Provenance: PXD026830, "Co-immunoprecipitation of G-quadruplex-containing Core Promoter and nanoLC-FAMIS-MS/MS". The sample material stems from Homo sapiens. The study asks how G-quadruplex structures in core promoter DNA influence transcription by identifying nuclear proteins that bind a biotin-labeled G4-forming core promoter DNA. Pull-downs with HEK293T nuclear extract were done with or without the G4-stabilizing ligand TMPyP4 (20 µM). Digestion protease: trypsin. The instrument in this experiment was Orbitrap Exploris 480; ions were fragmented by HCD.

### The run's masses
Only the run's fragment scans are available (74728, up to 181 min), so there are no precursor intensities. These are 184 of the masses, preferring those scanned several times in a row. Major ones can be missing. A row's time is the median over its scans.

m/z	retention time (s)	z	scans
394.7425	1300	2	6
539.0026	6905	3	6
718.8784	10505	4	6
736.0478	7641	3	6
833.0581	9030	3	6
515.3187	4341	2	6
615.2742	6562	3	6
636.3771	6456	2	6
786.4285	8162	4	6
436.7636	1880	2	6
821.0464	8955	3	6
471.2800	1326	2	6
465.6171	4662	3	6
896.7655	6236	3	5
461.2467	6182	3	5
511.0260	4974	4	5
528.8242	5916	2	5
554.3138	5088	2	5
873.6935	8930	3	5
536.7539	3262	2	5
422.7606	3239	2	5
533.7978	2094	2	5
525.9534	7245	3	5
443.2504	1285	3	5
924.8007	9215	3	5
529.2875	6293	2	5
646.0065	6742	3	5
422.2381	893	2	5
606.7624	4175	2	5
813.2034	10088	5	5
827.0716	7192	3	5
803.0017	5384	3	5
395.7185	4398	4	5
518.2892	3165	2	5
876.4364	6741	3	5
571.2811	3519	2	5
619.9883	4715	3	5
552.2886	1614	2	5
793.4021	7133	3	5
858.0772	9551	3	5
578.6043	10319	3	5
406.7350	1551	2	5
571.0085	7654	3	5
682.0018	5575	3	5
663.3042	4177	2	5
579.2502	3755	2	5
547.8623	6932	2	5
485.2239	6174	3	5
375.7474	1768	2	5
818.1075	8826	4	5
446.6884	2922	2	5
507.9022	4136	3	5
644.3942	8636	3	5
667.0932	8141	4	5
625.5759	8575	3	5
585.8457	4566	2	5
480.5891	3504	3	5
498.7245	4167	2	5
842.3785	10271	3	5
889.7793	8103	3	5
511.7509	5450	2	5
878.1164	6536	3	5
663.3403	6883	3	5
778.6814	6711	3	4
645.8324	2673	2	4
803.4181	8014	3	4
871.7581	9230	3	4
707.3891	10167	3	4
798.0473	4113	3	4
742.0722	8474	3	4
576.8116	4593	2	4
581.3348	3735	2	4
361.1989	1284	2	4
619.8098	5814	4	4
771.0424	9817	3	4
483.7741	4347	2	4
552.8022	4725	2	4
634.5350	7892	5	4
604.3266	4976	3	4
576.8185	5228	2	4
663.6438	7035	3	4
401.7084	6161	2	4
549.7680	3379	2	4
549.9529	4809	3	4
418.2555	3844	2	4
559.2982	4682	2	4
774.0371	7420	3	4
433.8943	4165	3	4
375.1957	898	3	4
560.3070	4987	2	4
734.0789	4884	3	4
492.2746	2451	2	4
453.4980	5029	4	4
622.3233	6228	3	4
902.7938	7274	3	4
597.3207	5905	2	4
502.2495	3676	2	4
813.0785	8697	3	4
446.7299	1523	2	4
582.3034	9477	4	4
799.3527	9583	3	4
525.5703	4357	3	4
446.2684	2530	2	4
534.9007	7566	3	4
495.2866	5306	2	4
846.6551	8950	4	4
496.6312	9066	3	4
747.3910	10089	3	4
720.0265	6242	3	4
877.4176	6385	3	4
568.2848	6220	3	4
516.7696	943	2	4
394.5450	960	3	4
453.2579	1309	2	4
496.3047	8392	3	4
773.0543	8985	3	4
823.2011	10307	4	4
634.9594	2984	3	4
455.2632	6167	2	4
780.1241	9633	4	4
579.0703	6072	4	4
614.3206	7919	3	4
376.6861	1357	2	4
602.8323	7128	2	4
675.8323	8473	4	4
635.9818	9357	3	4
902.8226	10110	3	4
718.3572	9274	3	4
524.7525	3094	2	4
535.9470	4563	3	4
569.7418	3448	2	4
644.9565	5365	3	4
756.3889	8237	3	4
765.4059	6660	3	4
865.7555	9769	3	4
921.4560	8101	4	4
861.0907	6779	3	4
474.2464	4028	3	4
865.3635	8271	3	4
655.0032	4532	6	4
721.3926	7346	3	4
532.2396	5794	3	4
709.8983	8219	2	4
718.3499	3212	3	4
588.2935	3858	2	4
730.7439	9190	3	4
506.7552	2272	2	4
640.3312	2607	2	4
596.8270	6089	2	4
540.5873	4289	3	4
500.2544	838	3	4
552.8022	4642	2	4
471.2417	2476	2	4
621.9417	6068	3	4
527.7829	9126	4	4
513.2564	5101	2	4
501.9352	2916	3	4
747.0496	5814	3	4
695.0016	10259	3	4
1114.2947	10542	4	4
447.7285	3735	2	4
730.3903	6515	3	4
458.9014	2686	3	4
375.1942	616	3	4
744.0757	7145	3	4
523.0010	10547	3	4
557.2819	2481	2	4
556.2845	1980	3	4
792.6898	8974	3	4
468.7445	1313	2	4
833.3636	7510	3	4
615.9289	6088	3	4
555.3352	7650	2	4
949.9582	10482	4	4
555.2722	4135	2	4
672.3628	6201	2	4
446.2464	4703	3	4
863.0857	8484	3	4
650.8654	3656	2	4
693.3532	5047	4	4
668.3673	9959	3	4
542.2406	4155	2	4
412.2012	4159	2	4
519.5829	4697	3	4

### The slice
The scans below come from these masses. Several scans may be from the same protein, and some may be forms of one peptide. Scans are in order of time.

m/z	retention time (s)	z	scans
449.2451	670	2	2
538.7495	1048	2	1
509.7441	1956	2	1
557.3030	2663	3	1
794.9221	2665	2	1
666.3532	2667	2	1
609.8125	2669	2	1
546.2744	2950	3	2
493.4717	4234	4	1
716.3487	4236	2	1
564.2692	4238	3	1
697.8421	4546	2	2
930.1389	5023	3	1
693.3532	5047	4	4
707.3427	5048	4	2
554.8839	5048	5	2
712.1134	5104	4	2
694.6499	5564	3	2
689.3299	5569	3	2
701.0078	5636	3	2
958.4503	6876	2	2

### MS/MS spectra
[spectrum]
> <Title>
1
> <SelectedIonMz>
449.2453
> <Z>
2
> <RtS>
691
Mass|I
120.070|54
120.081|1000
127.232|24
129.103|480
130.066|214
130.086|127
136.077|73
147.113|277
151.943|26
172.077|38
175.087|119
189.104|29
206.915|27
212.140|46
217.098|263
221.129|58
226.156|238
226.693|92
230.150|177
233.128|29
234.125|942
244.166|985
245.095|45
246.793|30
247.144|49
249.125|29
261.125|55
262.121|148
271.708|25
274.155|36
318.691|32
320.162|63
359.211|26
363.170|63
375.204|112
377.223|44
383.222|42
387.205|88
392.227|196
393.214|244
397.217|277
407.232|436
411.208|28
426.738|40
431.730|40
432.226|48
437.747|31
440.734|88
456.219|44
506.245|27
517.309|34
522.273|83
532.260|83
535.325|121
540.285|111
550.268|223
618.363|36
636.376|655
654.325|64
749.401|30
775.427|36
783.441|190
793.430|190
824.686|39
What each peak is:
  120.081 F immonium
  129.103 y1-H2O
  130.086 y1-NH3
  136.077 Y immonium
  147.113 y1
  212.140 internal TK-H2O
  221.129 internal FT-CO
  226.156 y2-H2O
  230.150 internal TK
  233.128 internal YP-CO
  234.125 a2
  244.166 y2
  245.095 b2-NH3
  249.125 internal FT
  261.125 internal YP
  262.121 b2
  318.691 y5++
  359.211 internal FTK-H2O
  363.170 b3
  375.204 internal TKY-H2O
  377.223 internal FTK
  383.222 y6-H2O++
  392.227 y6++
  393.214 internal TKY
  407.232 y3
  440.734 precursor-NH3++
  535.325 y4
  540.285 internal FTKY
  618.363 y5-H2O
  636.376 y5
  654.325 b5
  783.441 y6
Candidate sequences:
- NFTKYPK [99%]

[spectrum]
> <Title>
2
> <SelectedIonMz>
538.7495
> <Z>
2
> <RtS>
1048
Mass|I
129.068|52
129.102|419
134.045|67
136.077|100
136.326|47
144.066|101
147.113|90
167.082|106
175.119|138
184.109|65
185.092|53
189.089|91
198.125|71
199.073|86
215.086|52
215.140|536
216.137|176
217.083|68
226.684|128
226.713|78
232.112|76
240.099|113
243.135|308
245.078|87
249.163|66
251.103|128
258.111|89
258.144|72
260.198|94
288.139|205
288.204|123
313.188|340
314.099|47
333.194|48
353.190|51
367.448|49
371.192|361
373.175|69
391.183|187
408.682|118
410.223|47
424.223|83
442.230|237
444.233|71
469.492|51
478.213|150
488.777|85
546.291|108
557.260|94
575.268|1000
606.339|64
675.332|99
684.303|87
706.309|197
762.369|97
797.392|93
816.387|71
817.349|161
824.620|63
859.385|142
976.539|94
What each peak is:
  134.045 y1
  167.082 internal PS-H2O
  185.092 internal PS
  198.125 internal SK-H2O
  215.140 a2
  216.137 internal SK
  240.099 internal EQ-H2O
  243.135 b2
  245.078 y2-H2O
  258.111 internal EQ
  258.144 internal KE
  288.139 y5++
  313.188 internal PSK
  371.192 b3
  373.175 y3-H2O
  391.183 y3
  408.682 y7-H2O++
  442.230 internal PSKE
  478.213 y4
  557.260 y5-H2O
  575.268 y5
  706.309 y6
  797.392 b7-NH3
  817.349 y7-NH3
Candidate sequences:
- LEQMPSKED [99%]

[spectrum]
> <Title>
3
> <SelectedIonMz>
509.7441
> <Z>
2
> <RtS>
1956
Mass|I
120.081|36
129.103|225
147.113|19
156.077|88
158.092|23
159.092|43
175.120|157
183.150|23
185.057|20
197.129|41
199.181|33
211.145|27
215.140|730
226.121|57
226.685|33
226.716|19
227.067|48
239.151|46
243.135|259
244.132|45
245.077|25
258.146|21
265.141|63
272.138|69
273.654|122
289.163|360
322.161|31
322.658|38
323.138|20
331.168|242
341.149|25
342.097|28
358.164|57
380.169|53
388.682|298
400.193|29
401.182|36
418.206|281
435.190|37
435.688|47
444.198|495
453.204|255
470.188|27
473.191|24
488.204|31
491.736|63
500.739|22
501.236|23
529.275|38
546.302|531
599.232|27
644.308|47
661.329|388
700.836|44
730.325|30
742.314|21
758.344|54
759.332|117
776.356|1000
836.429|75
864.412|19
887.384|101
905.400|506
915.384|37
What each peak is:
  158.092 y1-NH3
  175.120 y1
  215.140 a2
  227.067 internal ED-H2O
  243.135 b2
  244.132 internal DK
  245.077 internal ED
  258.146 internal KE
  265.141 y4-NH3++
  272.138 y2-NH3
  273.654 y4++
  289.163 y2
  322.161 y5-H2O++
  322.658 y5-NH3++
  331.168 y5++
  358.164 b3
  380.169 y6-NH3++
  388.682 y6++
  400.193 y3-H2O
  401.182 y3-NH3
  418.206 y3
  444.198 y7-H2O++
  453.204 y7++
  473.191 b4
  488.204 internal EDDK
  500.739 precursor-H2O++
  501.236 precursor-NH3++
  529.275 y4-NH3
  546.302 y4
  644.308 y5-NH3
  661.329 y5
  730.325 b6
  758.344 y6-H2O
  759.332 y6-NH3
  776.356 y6
  887.384 y7-H2O
  905.400 y7
Candidate sequences:
- LEDDKENR [99%]

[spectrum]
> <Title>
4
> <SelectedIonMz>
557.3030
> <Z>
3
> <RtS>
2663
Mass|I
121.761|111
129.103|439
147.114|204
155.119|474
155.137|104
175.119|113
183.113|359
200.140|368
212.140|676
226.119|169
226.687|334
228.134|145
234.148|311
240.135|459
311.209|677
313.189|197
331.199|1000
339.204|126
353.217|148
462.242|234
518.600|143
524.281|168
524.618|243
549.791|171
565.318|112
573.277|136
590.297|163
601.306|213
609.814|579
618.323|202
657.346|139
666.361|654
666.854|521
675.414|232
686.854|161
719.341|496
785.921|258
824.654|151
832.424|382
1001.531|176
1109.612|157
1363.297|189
What each peak is:
  129.103 a2
  147.114 y1
  155.119 internal T[Dehydrated]V-CO
  183.113 internal T[Dehydrated]V
  212.140 a3
  234.148 y2
  240.135 b3
  311.209 a4
  313.189 y3-H2O
  331.199 y3
  339.204 b4
  353.217 internal GT[Dehydrated]VI
  462.242 y4
  524.281 y15+++
  524.618 y15+++ iso1
  573.277 y5-NH3
  590.297 y5
  601.306 y11-NH3++
  609.814 y11++
  657.346 y12-H2O++
  666.361 y12++
  719.341 y6
  785.921 y15++
  832.424 y7
Candidate sequences:
- VGT[Dehydrated]VIGSNKLEQMPSK [80%]

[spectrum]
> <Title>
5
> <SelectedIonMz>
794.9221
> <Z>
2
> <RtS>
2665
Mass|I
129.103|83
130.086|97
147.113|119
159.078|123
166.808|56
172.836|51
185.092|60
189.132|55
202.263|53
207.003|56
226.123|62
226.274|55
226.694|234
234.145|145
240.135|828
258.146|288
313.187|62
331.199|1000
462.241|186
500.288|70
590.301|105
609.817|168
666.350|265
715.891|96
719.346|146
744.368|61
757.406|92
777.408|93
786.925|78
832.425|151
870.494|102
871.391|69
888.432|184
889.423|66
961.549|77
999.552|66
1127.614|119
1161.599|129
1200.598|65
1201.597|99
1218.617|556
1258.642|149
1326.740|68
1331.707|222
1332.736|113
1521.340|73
What each peak is:
  129.103 y1-H2O
  130.086 y1-NH3
  147.113 y1
  159.078 b2
  185.092 internal PS
  234.145 y2
  240.135 b3-H2O
  258.146 b3
  313.187 y3-H2O
  331.199 y3
  462.241 y4
  500.288 b10++
  590.301 y5
  609.817 y11++
  666.350 y12++
  715.891 y13++
  719.346 y6
  757.406 y14-H2O++
  832.425 y7
  870.494 b9
  999.552 b10
  1127.614 b11
  1161.599 y10
  1200.598 y11-H2O
  1201.597 y11-NH3
  1218.617 y11
  1258.642 b12
  1331.707 y12
Candidate sequences:
- GTVIGSNKLEQMPSK [99%]

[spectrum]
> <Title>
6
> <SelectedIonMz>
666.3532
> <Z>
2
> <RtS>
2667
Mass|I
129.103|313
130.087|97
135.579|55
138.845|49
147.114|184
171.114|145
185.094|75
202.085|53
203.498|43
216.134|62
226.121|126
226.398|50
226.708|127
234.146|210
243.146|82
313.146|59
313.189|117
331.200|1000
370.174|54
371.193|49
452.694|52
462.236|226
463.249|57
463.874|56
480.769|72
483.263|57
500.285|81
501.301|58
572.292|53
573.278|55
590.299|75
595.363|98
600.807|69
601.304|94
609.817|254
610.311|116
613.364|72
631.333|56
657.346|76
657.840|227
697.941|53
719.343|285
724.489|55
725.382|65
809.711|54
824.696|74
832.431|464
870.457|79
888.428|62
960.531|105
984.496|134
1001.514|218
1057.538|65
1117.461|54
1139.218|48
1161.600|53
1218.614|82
Against scan 5, this peptide measures about 257.14 Da lighter. Shared peaks include scan 5's y3, y4, y5, y6, y7, y10, y11 and y11++. Moved by the same mass: that scan's b9 to 613.364 (b6 here), b12 to 1001.514 (b9 here).
What each peak is:
  129.103 y1-H2O
  130.087 y1-NH3
  147.114 y1
  171.114 b2
  185.094 internal PS
  202.085 internal SN
  216.134 y2-H2O
  234.146 y2
  243.146 internal NK
  313.189 y3-H2O
  331.200 y3
  371.193 internal LEQ
  462.236 y4
  480.769 y8++
  483.263 b5-NH3
  500.285 b5
  572.292 y5-H2O
  573.278 y5-NH3
  590.299 y5
  595.363 b6-H2O
  600.807 y11-H2O++
  601.304 y11-NH3++
  609.817 y11++
  613.364 b6
  657.346 precursor-H2O++
  657.840 precursor-NH3++
  719.343 y6
  725.382 b7-NH3
  832.431 y7
  960.531 y8
  984.496 b9-NH3
  1001.514 b9
  1057.538 y9-NH3
  1161.600 y10
  1218.614 y11
Candidate sequences:
- IGSNKLEQMPSK [99%]

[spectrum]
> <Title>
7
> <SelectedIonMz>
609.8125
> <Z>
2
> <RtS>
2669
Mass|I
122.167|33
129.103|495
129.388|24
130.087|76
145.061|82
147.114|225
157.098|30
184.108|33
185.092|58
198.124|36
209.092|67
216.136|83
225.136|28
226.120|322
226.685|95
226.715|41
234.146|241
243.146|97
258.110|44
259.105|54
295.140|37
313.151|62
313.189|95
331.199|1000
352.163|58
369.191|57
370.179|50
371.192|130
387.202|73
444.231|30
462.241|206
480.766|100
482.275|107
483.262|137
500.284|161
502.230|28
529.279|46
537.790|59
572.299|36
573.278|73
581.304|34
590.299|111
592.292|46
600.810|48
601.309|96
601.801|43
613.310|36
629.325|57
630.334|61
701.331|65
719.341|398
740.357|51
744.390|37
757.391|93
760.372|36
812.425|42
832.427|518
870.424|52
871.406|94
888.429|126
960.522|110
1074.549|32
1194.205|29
Compared with scan 6, this peptide measures about 113.08 Da lighter. The peaks in common include scan 6's y2, y3, y4, y5, y6, y7, y8 and y8++. Moved by the same mass: that scan's b5 to 387.202 (b4 here), b6 to 500.284 (b5 here), b9 to 888.429 (b8 here).
What each peak is:
  129.103 y1-H2O
  130.087 y1-NH3
  145.061 b2
  147.114 y1
  157.098 internal PS-CO
  185.092 internal PS
  216.136 y2-H2O
  234.146 y2
  243.146 internal NK
  258.110 internal EQ
  259.105 b3
  313.189 y3-H2O
  331.199 y3
  369.191 b4-H2O
  371.192 internal LEQ
  387.202 b4
  444.231 y4-H2O
  462.241 y4
  480.766 y8++
  482.275 b5-H2O
  483.262 b5-NH3
  500.284 b5
  529.279 y9-NH3++
  537.790 y9++
  572.299 y10-H2O++
  573.278 y5-NH3
  581.304 y10++
  590.299 y5
  600.810 precursor-H2O++
  629.325 b6
  701.331 y6-H2O
  719.341 y6
  740.357 b7-NH3
  757.391 b7
  832.427 y7
  870.424 b8-H2O
  871.406 b8-NH3
  888.429 b8
  960.522 y8
Candidate sequences:
- GSNKLEQMPSK [99%]

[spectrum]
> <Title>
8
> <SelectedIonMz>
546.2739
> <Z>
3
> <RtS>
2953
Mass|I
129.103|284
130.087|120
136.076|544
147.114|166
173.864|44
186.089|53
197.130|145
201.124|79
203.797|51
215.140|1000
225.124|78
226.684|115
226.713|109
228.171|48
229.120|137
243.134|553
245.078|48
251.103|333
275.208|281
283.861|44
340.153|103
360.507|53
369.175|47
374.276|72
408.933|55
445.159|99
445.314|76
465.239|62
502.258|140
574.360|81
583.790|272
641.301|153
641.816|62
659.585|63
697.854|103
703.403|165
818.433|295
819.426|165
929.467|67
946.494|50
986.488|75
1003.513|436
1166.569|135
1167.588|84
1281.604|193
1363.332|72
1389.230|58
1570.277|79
What each peak is:
  129.103 y1-H2O
  130.087 y1-NH3
  136.076 Y immonium
  147.114 y1
  186.089 internal GQ
  201.124 internal ID-CO
  215.140 a2
  225.124 b2-H2O
  228.171 internal VK
  229.120 internal ID
  243.134 b2
  245.078 internal DE
  275.208 y2
  374.276 y3
  445.159 internal DEEA
  445.314 y4
  465.239 y8-NH3++
  502.258 y9++
  574.360 y5
  583.790 y10++
  641.301 y11++
  697.854 y12++
  703.403 y6
  818.433 y7
  929.467 y8-NH3
  946.494 y8
  986.488 y9-NH3
  1003.513 y9
  1166.569 y10
  1281.604 y11
Candidate sequences:
- LEIDYGQDEEAVKK [99%]

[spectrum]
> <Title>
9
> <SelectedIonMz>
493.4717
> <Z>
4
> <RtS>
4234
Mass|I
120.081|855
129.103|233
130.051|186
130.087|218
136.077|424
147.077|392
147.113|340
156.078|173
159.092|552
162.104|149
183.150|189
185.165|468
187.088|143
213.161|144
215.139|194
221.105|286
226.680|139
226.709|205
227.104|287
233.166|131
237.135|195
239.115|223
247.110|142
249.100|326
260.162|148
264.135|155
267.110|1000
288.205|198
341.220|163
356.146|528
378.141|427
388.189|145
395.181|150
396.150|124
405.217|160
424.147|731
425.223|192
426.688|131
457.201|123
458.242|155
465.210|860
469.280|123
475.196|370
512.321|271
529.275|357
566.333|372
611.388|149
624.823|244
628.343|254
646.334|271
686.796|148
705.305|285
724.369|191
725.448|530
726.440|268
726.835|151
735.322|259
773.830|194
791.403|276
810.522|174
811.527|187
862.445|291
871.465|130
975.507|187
What each peak is:
  120.081 F immonium
  129.103 y1-H2O
  130.087 y1-NH3
  147.113 y1
  215.139 a2
  425.223 y3
  686.796 y11++
  705.305 b12++
  735.322 y12++
  773.830 b13++
Candidate sequences:
- LEQMPSKEDAIEHFMK and a calcium ion in place of two protons (+37.947 Da), position not fixed by the fragments [25%]

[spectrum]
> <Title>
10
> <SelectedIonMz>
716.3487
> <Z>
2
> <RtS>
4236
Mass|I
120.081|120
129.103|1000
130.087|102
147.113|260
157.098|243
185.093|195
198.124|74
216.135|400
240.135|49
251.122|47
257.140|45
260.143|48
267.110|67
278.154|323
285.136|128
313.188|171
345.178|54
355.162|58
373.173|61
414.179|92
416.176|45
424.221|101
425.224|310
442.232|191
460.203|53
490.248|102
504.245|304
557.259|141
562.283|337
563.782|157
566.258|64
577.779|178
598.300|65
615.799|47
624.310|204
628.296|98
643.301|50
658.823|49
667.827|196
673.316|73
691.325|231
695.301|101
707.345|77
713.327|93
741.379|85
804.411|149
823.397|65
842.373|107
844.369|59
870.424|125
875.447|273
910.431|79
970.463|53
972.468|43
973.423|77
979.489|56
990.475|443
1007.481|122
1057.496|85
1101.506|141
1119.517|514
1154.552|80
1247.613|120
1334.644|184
What each peak is:
  120.081 F immonium
  129.103 y1-H2O
  130.087 y1-NH3
  147.113 y1
  157.098 a2
  185.093 b2
  198.124 internal SK-H2O
  216.135 internal SK
  257.140 internal HF-CO
  260.143 y2-H2O
  267.110 internal EH
  278.154 y2
  285.136 internal HF
  313.188 b3
  345.178 internal SKE
  355.162 internal KED-H2O
  373.173 internal KED
  414.179 internal EHF
  416.176 internal HFM
  424.221 b4-H2O
  425.224 y3
  442.232 b4
  460.203 internal SKED
  504.245 b9++
  557.259 b5
  562.283 y4
  577.779 b10++
  615.799 y10-NH3++
  624.310 y10++
  628.296 b6
  643.301 b11++
  658.823 y11-H2O++
  667.827 y11++
  673.316 y5-H2O
  691.325 y5
  707.345 precursor-H2O++
  741.379 b7
  804.411 y6
  870.424 b8
  875.447 y7
  972.468 y8-H2O
  979.489 a9
  990.475 y8
  1007.481 b9
  1101.506 y9-H2O
  1119.517 y9
  1154.552 b10
  1247.613 y10
  1334.644 y11
Candidate sequences:
- PSKEDAIEHFMK [99%]

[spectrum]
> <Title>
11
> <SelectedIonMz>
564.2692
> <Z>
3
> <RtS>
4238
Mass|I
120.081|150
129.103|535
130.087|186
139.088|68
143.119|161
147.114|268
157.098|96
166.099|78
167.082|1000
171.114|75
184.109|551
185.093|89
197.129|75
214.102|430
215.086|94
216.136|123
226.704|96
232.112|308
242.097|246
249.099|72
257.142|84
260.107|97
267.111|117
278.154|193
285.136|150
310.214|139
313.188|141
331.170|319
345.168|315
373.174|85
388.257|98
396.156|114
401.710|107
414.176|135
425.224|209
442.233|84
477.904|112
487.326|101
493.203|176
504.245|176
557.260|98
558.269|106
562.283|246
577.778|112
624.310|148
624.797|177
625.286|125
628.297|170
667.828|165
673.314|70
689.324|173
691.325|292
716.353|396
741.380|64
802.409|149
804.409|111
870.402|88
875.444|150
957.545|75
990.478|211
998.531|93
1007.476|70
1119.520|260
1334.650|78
Compared with scan 10, the neutral mass is about 259.10 Da heavier. Recurring here: that scan's y5, y6, y7, y8, y9, y10++, y11 and y11++.
What each peak is:
  120.081 F immonium
  129.103 y1-H2O
  130.087 y1-NH3
  147.114 y1
  232.112 a2
  242.097 b2-H2O
  260.107 b2
  278.154 y2
  313.188 internal PSK
  373.174 internal KED
  414.176 internal EHF
  425.224 y3
  442.233 internal PSKE
  477.904 y12+++
  557.260 internal PSKED
  558.269 precursor-H2O+++
  562.283 y4
  624.310 y10++
  624.797 b11-H2O++
  625.286 b11-NH3++
  628.297 internal PSKEDA
  667.828 y11++
  673.314 y5-H2O
  691.325 y5
  716.353 y12++
  804.409 y6
  875.444 y7
  990.478 y8
  1119.520 y9
  1334.650 y11
Candidate sequences:
- QMPSKEDAIEHFMK [99%]

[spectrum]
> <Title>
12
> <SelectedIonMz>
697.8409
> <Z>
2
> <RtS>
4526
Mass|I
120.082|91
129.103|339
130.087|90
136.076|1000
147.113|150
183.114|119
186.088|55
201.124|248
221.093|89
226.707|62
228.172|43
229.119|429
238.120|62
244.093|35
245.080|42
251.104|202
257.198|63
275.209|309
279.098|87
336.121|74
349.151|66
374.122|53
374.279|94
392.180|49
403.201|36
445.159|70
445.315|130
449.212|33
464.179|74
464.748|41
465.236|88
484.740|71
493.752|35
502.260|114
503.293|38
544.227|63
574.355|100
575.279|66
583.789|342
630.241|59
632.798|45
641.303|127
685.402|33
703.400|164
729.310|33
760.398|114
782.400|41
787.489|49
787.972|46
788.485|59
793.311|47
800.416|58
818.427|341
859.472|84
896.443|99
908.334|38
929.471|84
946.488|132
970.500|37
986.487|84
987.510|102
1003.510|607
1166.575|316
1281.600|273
Compared with scan 8, the neutral mass is about 242.13 Da lighter. Recurring here: scan 8's y7, y8, y9, y9++, y10, y10++, y11 and y11++.
What each peak is:
  129.103 y1-H2O
  130.087 y1-NH3
  136.076 Y immonium
  147.113 y1
  186.088 internal GQ
  201.124 a2
  221.093 internal YG
  228.172 internal VK
  229.119 b2
  244.093 internal QD
  245.080 internal DE
  251.104 internal DY-CO
  257.198 y2-H2O
  275.209 y2
  279.098 internal DY
  336.121 internal DYG
  349.151 internal YGQ
  374.122 internal DEE
  374.279 y3
  392.180 b3
  445.159 internal DEEA
  445.315 y4
  464.179 internal DYGQ
  464.748 y8-H2O++
  465.236 y8-NH3++
  502.260 y9++
  574.355 y5
  575.279 y10-NH3++
  583.789 y10++
  632.798 y11-NH3++
  641.303 y11++
  703.400 y6
  800.416 y7-H2O
  818.427 y7
  929.471 y8-NH3
  946.488 y8
  986.487 y9-NH3
  1003.510 y9
  1166.575 y10
  1281.600 y11
Candidate sequences:
- IDYGQDEEAVKK [99%]

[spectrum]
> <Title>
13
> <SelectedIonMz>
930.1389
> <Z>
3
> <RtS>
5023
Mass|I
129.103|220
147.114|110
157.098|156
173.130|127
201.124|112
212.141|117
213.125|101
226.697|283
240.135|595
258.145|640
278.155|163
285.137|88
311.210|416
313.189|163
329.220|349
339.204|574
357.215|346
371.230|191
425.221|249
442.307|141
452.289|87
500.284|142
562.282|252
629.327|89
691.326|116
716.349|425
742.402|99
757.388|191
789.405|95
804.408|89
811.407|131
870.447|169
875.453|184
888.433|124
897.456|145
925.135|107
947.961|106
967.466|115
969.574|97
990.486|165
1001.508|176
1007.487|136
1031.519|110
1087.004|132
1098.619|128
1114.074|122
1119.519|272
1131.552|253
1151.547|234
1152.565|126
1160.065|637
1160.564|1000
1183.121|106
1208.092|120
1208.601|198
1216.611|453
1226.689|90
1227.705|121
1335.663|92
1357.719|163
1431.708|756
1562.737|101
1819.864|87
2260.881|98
Against scan 11, the neutral mass is about 1097.61 Da heavier. The peaks in common include scan 11's y3, y4, y5, y6, y7, y8, y9 and y12++. Moved by the same mass, divided by the ion's charge: that scan's b2 to 1357.719 (b13 here), y11++ to 1216.611 (y21++ here).
What each peak is:
  129.103 a2
  147.114 y1
  157.098 b2
  173.130 internal TV-CO
  201.124 internal TV
  240.135 b3-H2O
  258.145 b3
  278.155 y2
  285.137 internal HF
  313.189 internal PSK
  329.220 a4
  339.204 b4-H2O
  357.215 b4
  371.230 internal KLE
  425.221 y3
  452.289 b5-H2O
  562.282 y4
  691.326 y5
  716.349 y12++
  804.408 y6
  875.453 y7
  969.574 b10
  990.486 y8
  1098.619 b11
  1114.074 b21++
  1119.519 y9
  1131.552 y19++
  1151.547 y20-NH3++
  1160.065 y20++
  1160.564 y20++ iso1
  1208.092 y21-NH3++
  1208.601 y21-NH3++ iso1
  1216.611 y21++
  1226.689 b12
  1357.719 b13
  1431.708 y12
  1562.737 y13
  1819.864 y15
Candidate sequences:
- VGTVIGSNKLEQMPSKEDAIEHFMK [99%]

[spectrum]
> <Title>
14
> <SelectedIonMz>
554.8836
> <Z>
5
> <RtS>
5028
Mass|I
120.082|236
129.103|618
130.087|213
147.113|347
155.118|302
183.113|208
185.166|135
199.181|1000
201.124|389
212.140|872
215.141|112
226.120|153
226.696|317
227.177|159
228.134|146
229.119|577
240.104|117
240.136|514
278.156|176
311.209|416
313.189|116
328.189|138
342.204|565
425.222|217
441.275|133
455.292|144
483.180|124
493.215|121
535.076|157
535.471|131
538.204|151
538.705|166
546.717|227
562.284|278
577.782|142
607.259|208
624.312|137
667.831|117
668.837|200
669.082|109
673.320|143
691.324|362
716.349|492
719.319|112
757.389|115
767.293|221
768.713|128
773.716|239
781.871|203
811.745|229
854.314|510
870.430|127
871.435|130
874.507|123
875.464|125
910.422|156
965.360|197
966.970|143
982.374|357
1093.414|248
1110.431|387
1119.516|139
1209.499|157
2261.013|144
What each peak is:
  120.082 F immonium
  129.103 a2
  130.087 y1-NH3
  147.113 y1
  240.136 b3-H2O
  278.156 y2
  313.189 internal PSK
  425.222 y3
  535.076 y24^5
  562.284 y4
  624.312 y10++
  667.831 y11++
  673.320 y5-H2O
  691.324 y5
  716.349 y12++
  781.871 y13++
  910.422 y15++
  966.970 y16++
  1119.516 y9
Candidate sequences:
- VGTVIGS[Dehydrated]NKLEQMPSKEDAIEHFMK [45%]
- VGT[Dehydrated]VIGSNKLEQMPSKEDAIEHFMK [30%]
The fragments leave the site open.

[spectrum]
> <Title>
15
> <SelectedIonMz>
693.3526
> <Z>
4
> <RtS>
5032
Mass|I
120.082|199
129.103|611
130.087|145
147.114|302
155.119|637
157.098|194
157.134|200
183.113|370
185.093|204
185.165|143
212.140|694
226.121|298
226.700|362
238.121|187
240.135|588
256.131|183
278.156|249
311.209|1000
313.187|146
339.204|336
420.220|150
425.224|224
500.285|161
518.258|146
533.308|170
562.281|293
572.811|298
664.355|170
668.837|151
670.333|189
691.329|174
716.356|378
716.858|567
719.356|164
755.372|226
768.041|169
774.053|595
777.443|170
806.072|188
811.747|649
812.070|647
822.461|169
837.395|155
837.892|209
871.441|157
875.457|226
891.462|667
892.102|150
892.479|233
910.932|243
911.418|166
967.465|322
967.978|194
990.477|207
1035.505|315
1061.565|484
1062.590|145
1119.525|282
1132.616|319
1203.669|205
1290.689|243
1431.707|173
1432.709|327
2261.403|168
What each peak is:
  120.082 F immonium
  129.103 a2
  130.087 y1-NH3
  147.114 y1
  157.098 b2
  240.135 b3-H2O
  278.156 y2
  313.187 internal PSK
  339.204 b4-H2O
  425.224 y3
  562.281 y4
  691.329 y5
  716.356 y12++
  716.858 y12++ iso1
  837.395 y14-NH3++
  837.892 y14-NH3++ iso1
  875.457 y7
  990.477 y8
  1119.525 y9
  1431.707 y12
Candidate sequences:
- VGTVIGS[Dehydrated]NKLEQMPSKEDAIEHFMK [40%]
- VGTVIGSNKLE[Dehydrated]QMPSKEDAIEHFMK [25%]
- VGT[Dehydrated]VIGSNKLEQMPSKEDAIEHFMK [15%]
The fragments leave the site open.

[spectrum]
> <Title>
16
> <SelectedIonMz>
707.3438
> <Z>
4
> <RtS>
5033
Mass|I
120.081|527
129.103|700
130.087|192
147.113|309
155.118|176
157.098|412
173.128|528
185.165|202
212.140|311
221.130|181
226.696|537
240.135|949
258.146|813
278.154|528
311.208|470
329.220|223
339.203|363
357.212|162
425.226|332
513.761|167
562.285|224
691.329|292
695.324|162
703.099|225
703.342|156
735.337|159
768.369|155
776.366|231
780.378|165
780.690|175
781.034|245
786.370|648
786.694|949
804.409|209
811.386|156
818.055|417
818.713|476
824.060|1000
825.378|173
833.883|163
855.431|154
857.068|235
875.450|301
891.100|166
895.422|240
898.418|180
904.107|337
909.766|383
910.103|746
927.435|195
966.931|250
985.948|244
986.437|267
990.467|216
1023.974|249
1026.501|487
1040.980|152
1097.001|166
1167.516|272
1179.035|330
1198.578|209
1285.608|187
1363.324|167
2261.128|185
Against scan 13, this peptide measures about 37.95 Da heavier. The peaks in common include scan 13's y1, y2, y3, y4, y5, y6, y7 and y8. Shifted by that mass, divided by the ion's charge: scan 13's y12++ to 735.337, y20++ to 1179.035.
What each peak is:
  120.081 F immonium
  129.103 a2
  130.087 y1-NH3
  147.113 y1
  157.098 b2
  240.135 b3-H2O
  258.146 b3
  278.154 y2
  329.220 a4
  339.203 b4-H2O
  357.212 b4
  425.226 y3
  562.285 y4
  691.329 y5
  703.099 precursor-NH3++++
  735.337 y12++
  786.370 y20+++
  804.409 y6
  824.060 y21+++
  857.068 y22+++
  875.450 y7
  909.766 y24+++
  910.103 y24+++ iso1
  985.948 y16++
  990.467 y8
  1040.980 y17-H2O++
  1179.035 y20++
Candidate sequences:
- VGTVIGSNKLEQMPSKEDAIEHFMK plus a potassium ion in place of a proton (+37.956 Da), site not determined [90%]

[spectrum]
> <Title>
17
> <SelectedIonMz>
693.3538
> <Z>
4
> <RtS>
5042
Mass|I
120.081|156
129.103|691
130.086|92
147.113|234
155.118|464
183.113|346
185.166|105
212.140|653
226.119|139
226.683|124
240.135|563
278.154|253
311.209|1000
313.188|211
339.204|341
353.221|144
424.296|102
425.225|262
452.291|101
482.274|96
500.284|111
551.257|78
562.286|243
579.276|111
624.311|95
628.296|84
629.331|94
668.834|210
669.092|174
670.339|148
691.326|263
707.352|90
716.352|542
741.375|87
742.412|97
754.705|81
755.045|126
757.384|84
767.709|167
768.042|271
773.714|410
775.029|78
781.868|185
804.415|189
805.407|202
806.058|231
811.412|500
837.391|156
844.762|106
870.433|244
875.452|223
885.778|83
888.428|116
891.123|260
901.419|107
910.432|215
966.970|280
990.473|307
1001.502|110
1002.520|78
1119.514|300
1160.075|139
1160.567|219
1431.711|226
Compared with scan 13, the neutral mass is about 18.01 Da lighter. Recurring here: scan 13's y5, y6, y7, y8, y9, y12, y12++ and y20++. Shifted by that mass: that scan's b3 to 240.135, b4 to 339.204.
What each peak is:
  120.081 F immonium
  129.103 a2
  130.086 y1-NH3
  147.113 y1
  155.118 internal T[Dehydrated]V-CO
  183.113 internal T[Dehydrated]V
  212.140 a3
  240.135 b3
  278.154 y2
  311.209 a4
  313.188 internal PSK
  339.204 b4
  353.221 internal GT[Dehydrated]VI
  424.296 a5
  425.225 y3
  452.291 b5
  551.257 y9-H2O++
  562.286 y4
  624.311 y10++
  628.296 internal PSKEDA
  691.326 y5
  707.352 y12-H2O++
  716.352 y12++
  754.705 y19+++
  755.045 y19+++ iso1
  773.714 y20+++
  781.868 y13++
  804.415 y6
  811.412 y21+++
  837.391 y14-NH3++
  875.452 y7
  891.123 y24+++
  901.419 y15-H2O++
  910.432 y15++
  966.970 y16++
  990.473 y8
  1119.514 y9
  1160.075 y20++
  1160.567 y20++ iso1
  1431.711 y12
Candidate sequences:
- VGT[Dehydrated]VIGSNKLEQMPSKEDAIEHFMK [55%]
- VGTVIGS[Dehydrated]NKLEQMPSKEDAIEHFMK [20%]
The fragments leave the site open.

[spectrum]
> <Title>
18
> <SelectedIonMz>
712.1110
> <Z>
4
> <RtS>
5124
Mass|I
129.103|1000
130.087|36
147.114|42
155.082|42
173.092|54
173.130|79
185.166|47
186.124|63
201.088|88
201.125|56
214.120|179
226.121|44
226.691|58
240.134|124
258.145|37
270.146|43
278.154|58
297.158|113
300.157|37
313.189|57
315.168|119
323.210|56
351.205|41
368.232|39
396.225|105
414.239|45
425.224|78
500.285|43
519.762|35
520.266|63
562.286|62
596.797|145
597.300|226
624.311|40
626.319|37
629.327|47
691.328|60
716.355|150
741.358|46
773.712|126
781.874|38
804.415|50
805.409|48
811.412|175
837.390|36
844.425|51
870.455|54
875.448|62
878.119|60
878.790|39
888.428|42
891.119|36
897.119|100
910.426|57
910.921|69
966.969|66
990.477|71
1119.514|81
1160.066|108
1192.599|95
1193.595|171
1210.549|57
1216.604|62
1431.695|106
What each peak is: -
Candidate sequences: no confident match

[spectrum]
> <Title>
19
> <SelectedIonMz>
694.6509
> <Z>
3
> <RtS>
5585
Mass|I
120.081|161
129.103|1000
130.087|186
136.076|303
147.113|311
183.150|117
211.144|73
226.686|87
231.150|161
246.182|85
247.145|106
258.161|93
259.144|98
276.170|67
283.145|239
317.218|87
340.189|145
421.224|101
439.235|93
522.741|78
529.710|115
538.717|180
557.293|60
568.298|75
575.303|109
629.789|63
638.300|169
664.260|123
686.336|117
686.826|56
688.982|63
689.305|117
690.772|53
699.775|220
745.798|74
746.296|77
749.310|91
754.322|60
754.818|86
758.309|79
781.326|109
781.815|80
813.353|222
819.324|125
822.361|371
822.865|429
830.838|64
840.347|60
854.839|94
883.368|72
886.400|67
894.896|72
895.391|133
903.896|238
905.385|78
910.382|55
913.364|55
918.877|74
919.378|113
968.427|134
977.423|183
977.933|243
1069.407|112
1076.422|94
What each peak is:
  120.081 F immonium
  129.103 y1-H2O
  130.087 y1-NH3
  136.076 Y immonium
  147.113 y1
  183.150 internal PL-CO
  211.144 internal PL
  246.182 y2
  258.161 b2-H2O
  259.144 b2-NH3
  276.170 b2
  317.218 y3
  340.189 internal PLE
  421.224 b3-H2O
  439.235 b3
  529.710 y9-H2O++
  538.717 y9++
  557.293 y5-H2O
  568.298 internal PLEID
  575.303 y5
  688.982 precursor-NH3+++
  745.798 b12-NH3++
  746.296 b12-NH3++ iso1
  754.322 b12++
  754.818 b12++ iso1
  813.353 y14-H2O++
  822.361 y14++
  822.865 y14++ iso1
  883.368 b14++
  894.896 y15-H2O++
  895.391 y15-NH3++
  903.896 y15++
  910.382 b15-NH3++
  913.364 y8
  918.877 b15++
  919.378 b15++ iso1
  968.427 b16++
  977.423 y16++
  977.933 y16++ iso1
  1076.422 y9
Candidate sequences:
- KFYPLEIDYGQDEEAVK and a calcium ion in place of two protons (+37.947 Da), position not fixed by the fragments [90%]

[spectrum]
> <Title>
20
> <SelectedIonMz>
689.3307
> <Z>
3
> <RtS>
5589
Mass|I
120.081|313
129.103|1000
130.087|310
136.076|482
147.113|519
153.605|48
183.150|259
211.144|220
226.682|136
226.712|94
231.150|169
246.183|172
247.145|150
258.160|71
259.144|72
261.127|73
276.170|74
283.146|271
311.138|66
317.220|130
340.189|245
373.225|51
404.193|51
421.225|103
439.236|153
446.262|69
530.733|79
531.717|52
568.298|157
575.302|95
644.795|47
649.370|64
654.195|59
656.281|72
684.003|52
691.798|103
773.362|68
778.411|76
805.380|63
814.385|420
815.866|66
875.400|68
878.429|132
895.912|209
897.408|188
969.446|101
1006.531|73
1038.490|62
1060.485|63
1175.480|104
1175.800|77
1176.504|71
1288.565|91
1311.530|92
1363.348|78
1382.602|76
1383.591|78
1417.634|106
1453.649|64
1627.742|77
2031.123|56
Relative to scan 19, the neutral mass is about 15.96 Da lighter. The peaks in common include that scan's b2, b3, y1, y2, y3 and y5. Moved by the same mass, divided by the ion's charge: that scan's b14++ to 875.400, y8 to 897.408, y9++ to 530.733, y14++ to 814.385, y15++ to 895.912.
What each peak is:
  120.081 F immonium
  129.103 y1-H2O
  130.087 y1-NH3
  136.076 Y immonium
  147.113 y1
  183.150 internal PL-CO
  211.144 internal PL
  246.183 y2
  258.160 b2-H2O
  259.144 b2-NH3
  261.127 internal YP
  276.170 b2
  283.146 internal FY-CO
  311.138 internal FY
  317.220 y3
  340.189 internal PLE
  421.225 b3-H2O
  439.236 b3
  446.262 y4
  530.733 y9++
  568.298 internal PLEID
  575.302 y5
  644.795 y11++
  649.370 b5
  778.411 b6
  805.380 y14-H2O++
  814.385 y14++
  875.400 b14++
  895.912 y15++
  897.408 y8
  969.446 y16++
  1006.531 b8
  1175.480 y10
  1288.565 y11
  1417.634 y12
  1627.742 y14
Candidate sequences:
- KFYPLEIDYGQDEEAVK with a sodium ion in place of a proton (+21.982 Da) (unlocalised) [90%]

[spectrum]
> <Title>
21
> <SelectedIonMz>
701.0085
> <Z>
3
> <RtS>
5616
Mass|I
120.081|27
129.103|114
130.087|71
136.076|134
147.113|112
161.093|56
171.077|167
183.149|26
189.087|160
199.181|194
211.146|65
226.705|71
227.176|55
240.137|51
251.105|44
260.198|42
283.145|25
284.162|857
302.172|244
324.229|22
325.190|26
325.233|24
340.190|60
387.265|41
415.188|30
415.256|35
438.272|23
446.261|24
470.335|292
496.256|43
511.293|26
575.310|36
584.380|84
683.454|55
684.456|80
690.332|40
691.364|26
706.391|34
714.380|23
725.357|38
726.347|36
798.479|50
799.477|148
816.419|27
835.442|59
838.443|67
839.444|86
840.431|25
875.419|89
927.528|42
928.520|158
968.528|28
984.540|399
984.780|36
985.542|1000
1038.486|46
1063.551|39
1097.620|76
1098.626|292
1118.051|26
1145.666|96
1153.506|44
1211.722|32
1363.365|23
What each peak is:
  120.081 F immonium
  129.103 y1-H2O
  130.087 y1-NH3
  136.076 Y immonium
  147.113 y1
  446.261 y4
  496.256 b3
  575.310 y5
  690.332 y6
  706.391 b5
  835.442 b6
  875.419 y8
  1038.486 y9
  1063.551 b8
  1153.506 y10
Candidate sequences:
- [Carbamidomethyl]-KFYPLEIDYGQDEEAVK [20%]
- K[Carbamidomethyl]FYPLEIDYGQDEEAVK [10%]
The fragments leave the site open.

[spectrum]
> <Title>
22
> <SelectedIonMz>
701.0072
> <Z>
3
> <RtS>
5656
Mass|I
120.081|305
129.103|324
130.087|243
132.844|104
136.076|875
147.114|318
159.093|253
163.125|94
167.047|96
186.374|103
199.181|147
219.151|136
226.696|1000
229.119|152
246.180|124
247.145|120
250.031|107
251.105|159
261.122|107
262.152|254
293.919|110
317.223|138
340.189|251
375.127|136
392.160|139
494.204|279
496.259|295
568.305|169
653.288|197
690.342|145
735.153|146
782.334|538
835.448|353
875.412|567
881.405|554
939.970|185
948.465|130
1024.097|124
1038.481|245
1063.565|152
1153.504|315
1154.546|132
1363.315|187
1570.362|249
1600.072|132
What each peak is:
  120.081 F immonium
  129.103 y1-H2O
  130.087 y1-NH3
  136.076 Y immonium
  147.114 y1
  246.180 y2
  317.223 y3
  340.189 internal PLE
  496.259 b3
  568.305 internal PLEID
  690.342 y6
  835.448 b6
  875.412 y8
  1038.481 y9
  1063.565 b8
  1153.504 y10
Candidate sequences:
- [Carbamidomethyl]-KFYPLEIDYGQDEEAVK [45%]
- K[Carbamidomethyl]FYPLEIDYGQDEEAVK [10%]
The fragments leave the site open.

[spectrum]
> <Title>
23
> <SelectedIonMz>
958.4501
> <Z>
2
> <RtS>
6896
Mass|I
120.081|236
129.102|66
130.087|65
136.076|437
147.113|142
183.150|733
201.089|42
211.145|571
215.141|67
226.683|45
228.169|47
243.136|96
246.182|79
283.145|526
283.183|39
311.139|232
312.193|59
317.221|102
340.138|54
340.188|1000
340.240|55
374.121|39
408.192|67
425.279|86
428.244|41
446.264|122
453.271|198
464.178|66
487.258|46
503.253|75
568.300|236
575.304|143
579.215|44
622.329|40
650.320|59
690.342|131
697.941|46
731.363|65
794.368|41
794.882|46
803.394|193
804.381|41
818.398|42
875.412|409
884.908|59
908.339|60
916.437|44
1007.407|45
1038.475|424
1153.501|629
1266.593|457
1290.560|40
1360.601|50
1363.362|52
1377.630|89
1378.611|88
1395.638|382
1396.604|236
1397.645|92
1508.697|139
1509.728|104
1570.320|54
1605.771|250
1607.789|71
Compared with scan 20, the neutral mass is about 150.08 Da lighter. Recurring here: scan 20's y1, y2, y3, y4 and y5.
What each peak is:
  120.081 F immonium
  129.102 y1-H2O
  130.087 y1-NH3
  136.076 Y immonium
  147.113 y1
  183.150 internal PL-CO
  201.089 internal EA
  211.145 internal PL
  215.141 internal LE-CO
  228.169 y2-H2O
  243.136 internal LE
  246.182 y2
  283.145 a2
  311.139 b2
  317.221 y3
  340.188 internal PLE
  374.121 internal DEE
  408.192 b3
  428.244 y4-H2O
  446.264 y4
  453.271 internal PLEI
  464.178 internal DYGQ
  503.253 internal YPLE
  568.300 internal PLEID
  575.304 y5
  622.329 a5
  650.320 b5
  690.342 y6
  731.363 internal PLEIDY
  794.368 y14-H2O++
  794.882 y14-NH3++
  803.394 y14++
  818.398 y7
  875.412 y8
  884.908 y15++
  1038.475 y9
  1153.501 y10
  1266.593 y11
  1377.630 y12-H2O
  1378.611 y12-NH3
  1395.638 y12
  1508.697 y13
  1605.771 y14
Candidate sequences:
- FYPLEIDYGQDEEAVK [99%]

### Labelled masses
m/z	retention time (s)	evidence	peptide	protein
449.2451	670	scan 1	NFTKYPK	PARP1
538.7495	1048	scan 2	LEQMPSKED	PARP1
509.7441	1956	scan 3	LEDDKENR	PARP1
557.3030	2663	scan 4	VGT[Dehydrated]VIGSNKLEQMPSK (uncertain)	PARP1, if the peptide is right
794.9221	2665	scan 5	GTVIGSNKLEQMPSK	PARP1
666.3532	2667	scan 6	IGSNKLEQMPSK	PARP1
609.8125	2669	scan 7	GSNKLEQMPSK	PARP1
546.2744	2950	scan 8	LEIDYGQDEEAVKK	PARP1
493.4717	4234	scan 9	LEQMPSKEDAIEHFMK with a calcium ion in place of two protons (+37.947 Da); the site is not settled (only a guess)	PARP1, if the peptide is right
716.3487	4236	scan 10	PSKEDAIEHFMK	PARP1
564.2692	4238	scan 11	QMPSKEDAIEHFMK	PARP1
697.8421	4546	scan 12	IDYGQDEEAVKK	PARP1
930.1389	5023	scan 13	VGTVIGSNKLEQMPSKEDAIEHFMK	PARP1
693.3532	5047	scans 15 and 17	VGT[Dehydrated]VIGSNKLEQMPSKEDAIEHFMK (uncertain)	PARP1, if the peptide is right
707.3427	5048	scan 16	VGTVIGSNKLEQMPSKEDAIEHFMK + a potassium ion in place of a proton (+37.956 Da) (site open)	PARP1
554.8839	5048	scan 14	VGTVIGS[Dehydrated]NKLEQMPSKEDAIEHFMK (only a guess)	PARP1, if the peptide is right
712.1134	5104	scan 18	unknown	-
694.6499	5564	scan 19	KFYPLEIDYGQDEEAVK + a calcium ion in place of two protons (+37.947 Da) (site open)	PARP1
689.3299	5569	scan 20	KFYPLEIDYGQDEEAVK plus a sodium ion in place of a proton (+21.982 Da), site not determined	PARP1
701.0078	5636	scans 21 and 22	[Carbamidomethyl]-KFYPLEIDYGQDEEAVK (only a guess)	PARP1, if the peptide is right
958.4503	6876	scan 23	FYPLEIDYGQDEEAVK	PARP1

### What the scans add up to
- Scans 1, 2, 3, 5, 6, 7, 8, 10, 11, 12, 13, 16, 19, 20 and 23: 13 peptides of Poly [ADP-ribose] polymerase 1 (PARP1, P09874). These scans cover residues 575-582, 592-616 and 630-654 of its 1014 residues. Scans 4, 9, 14, 15, 17, 21 and 22 may belong here too.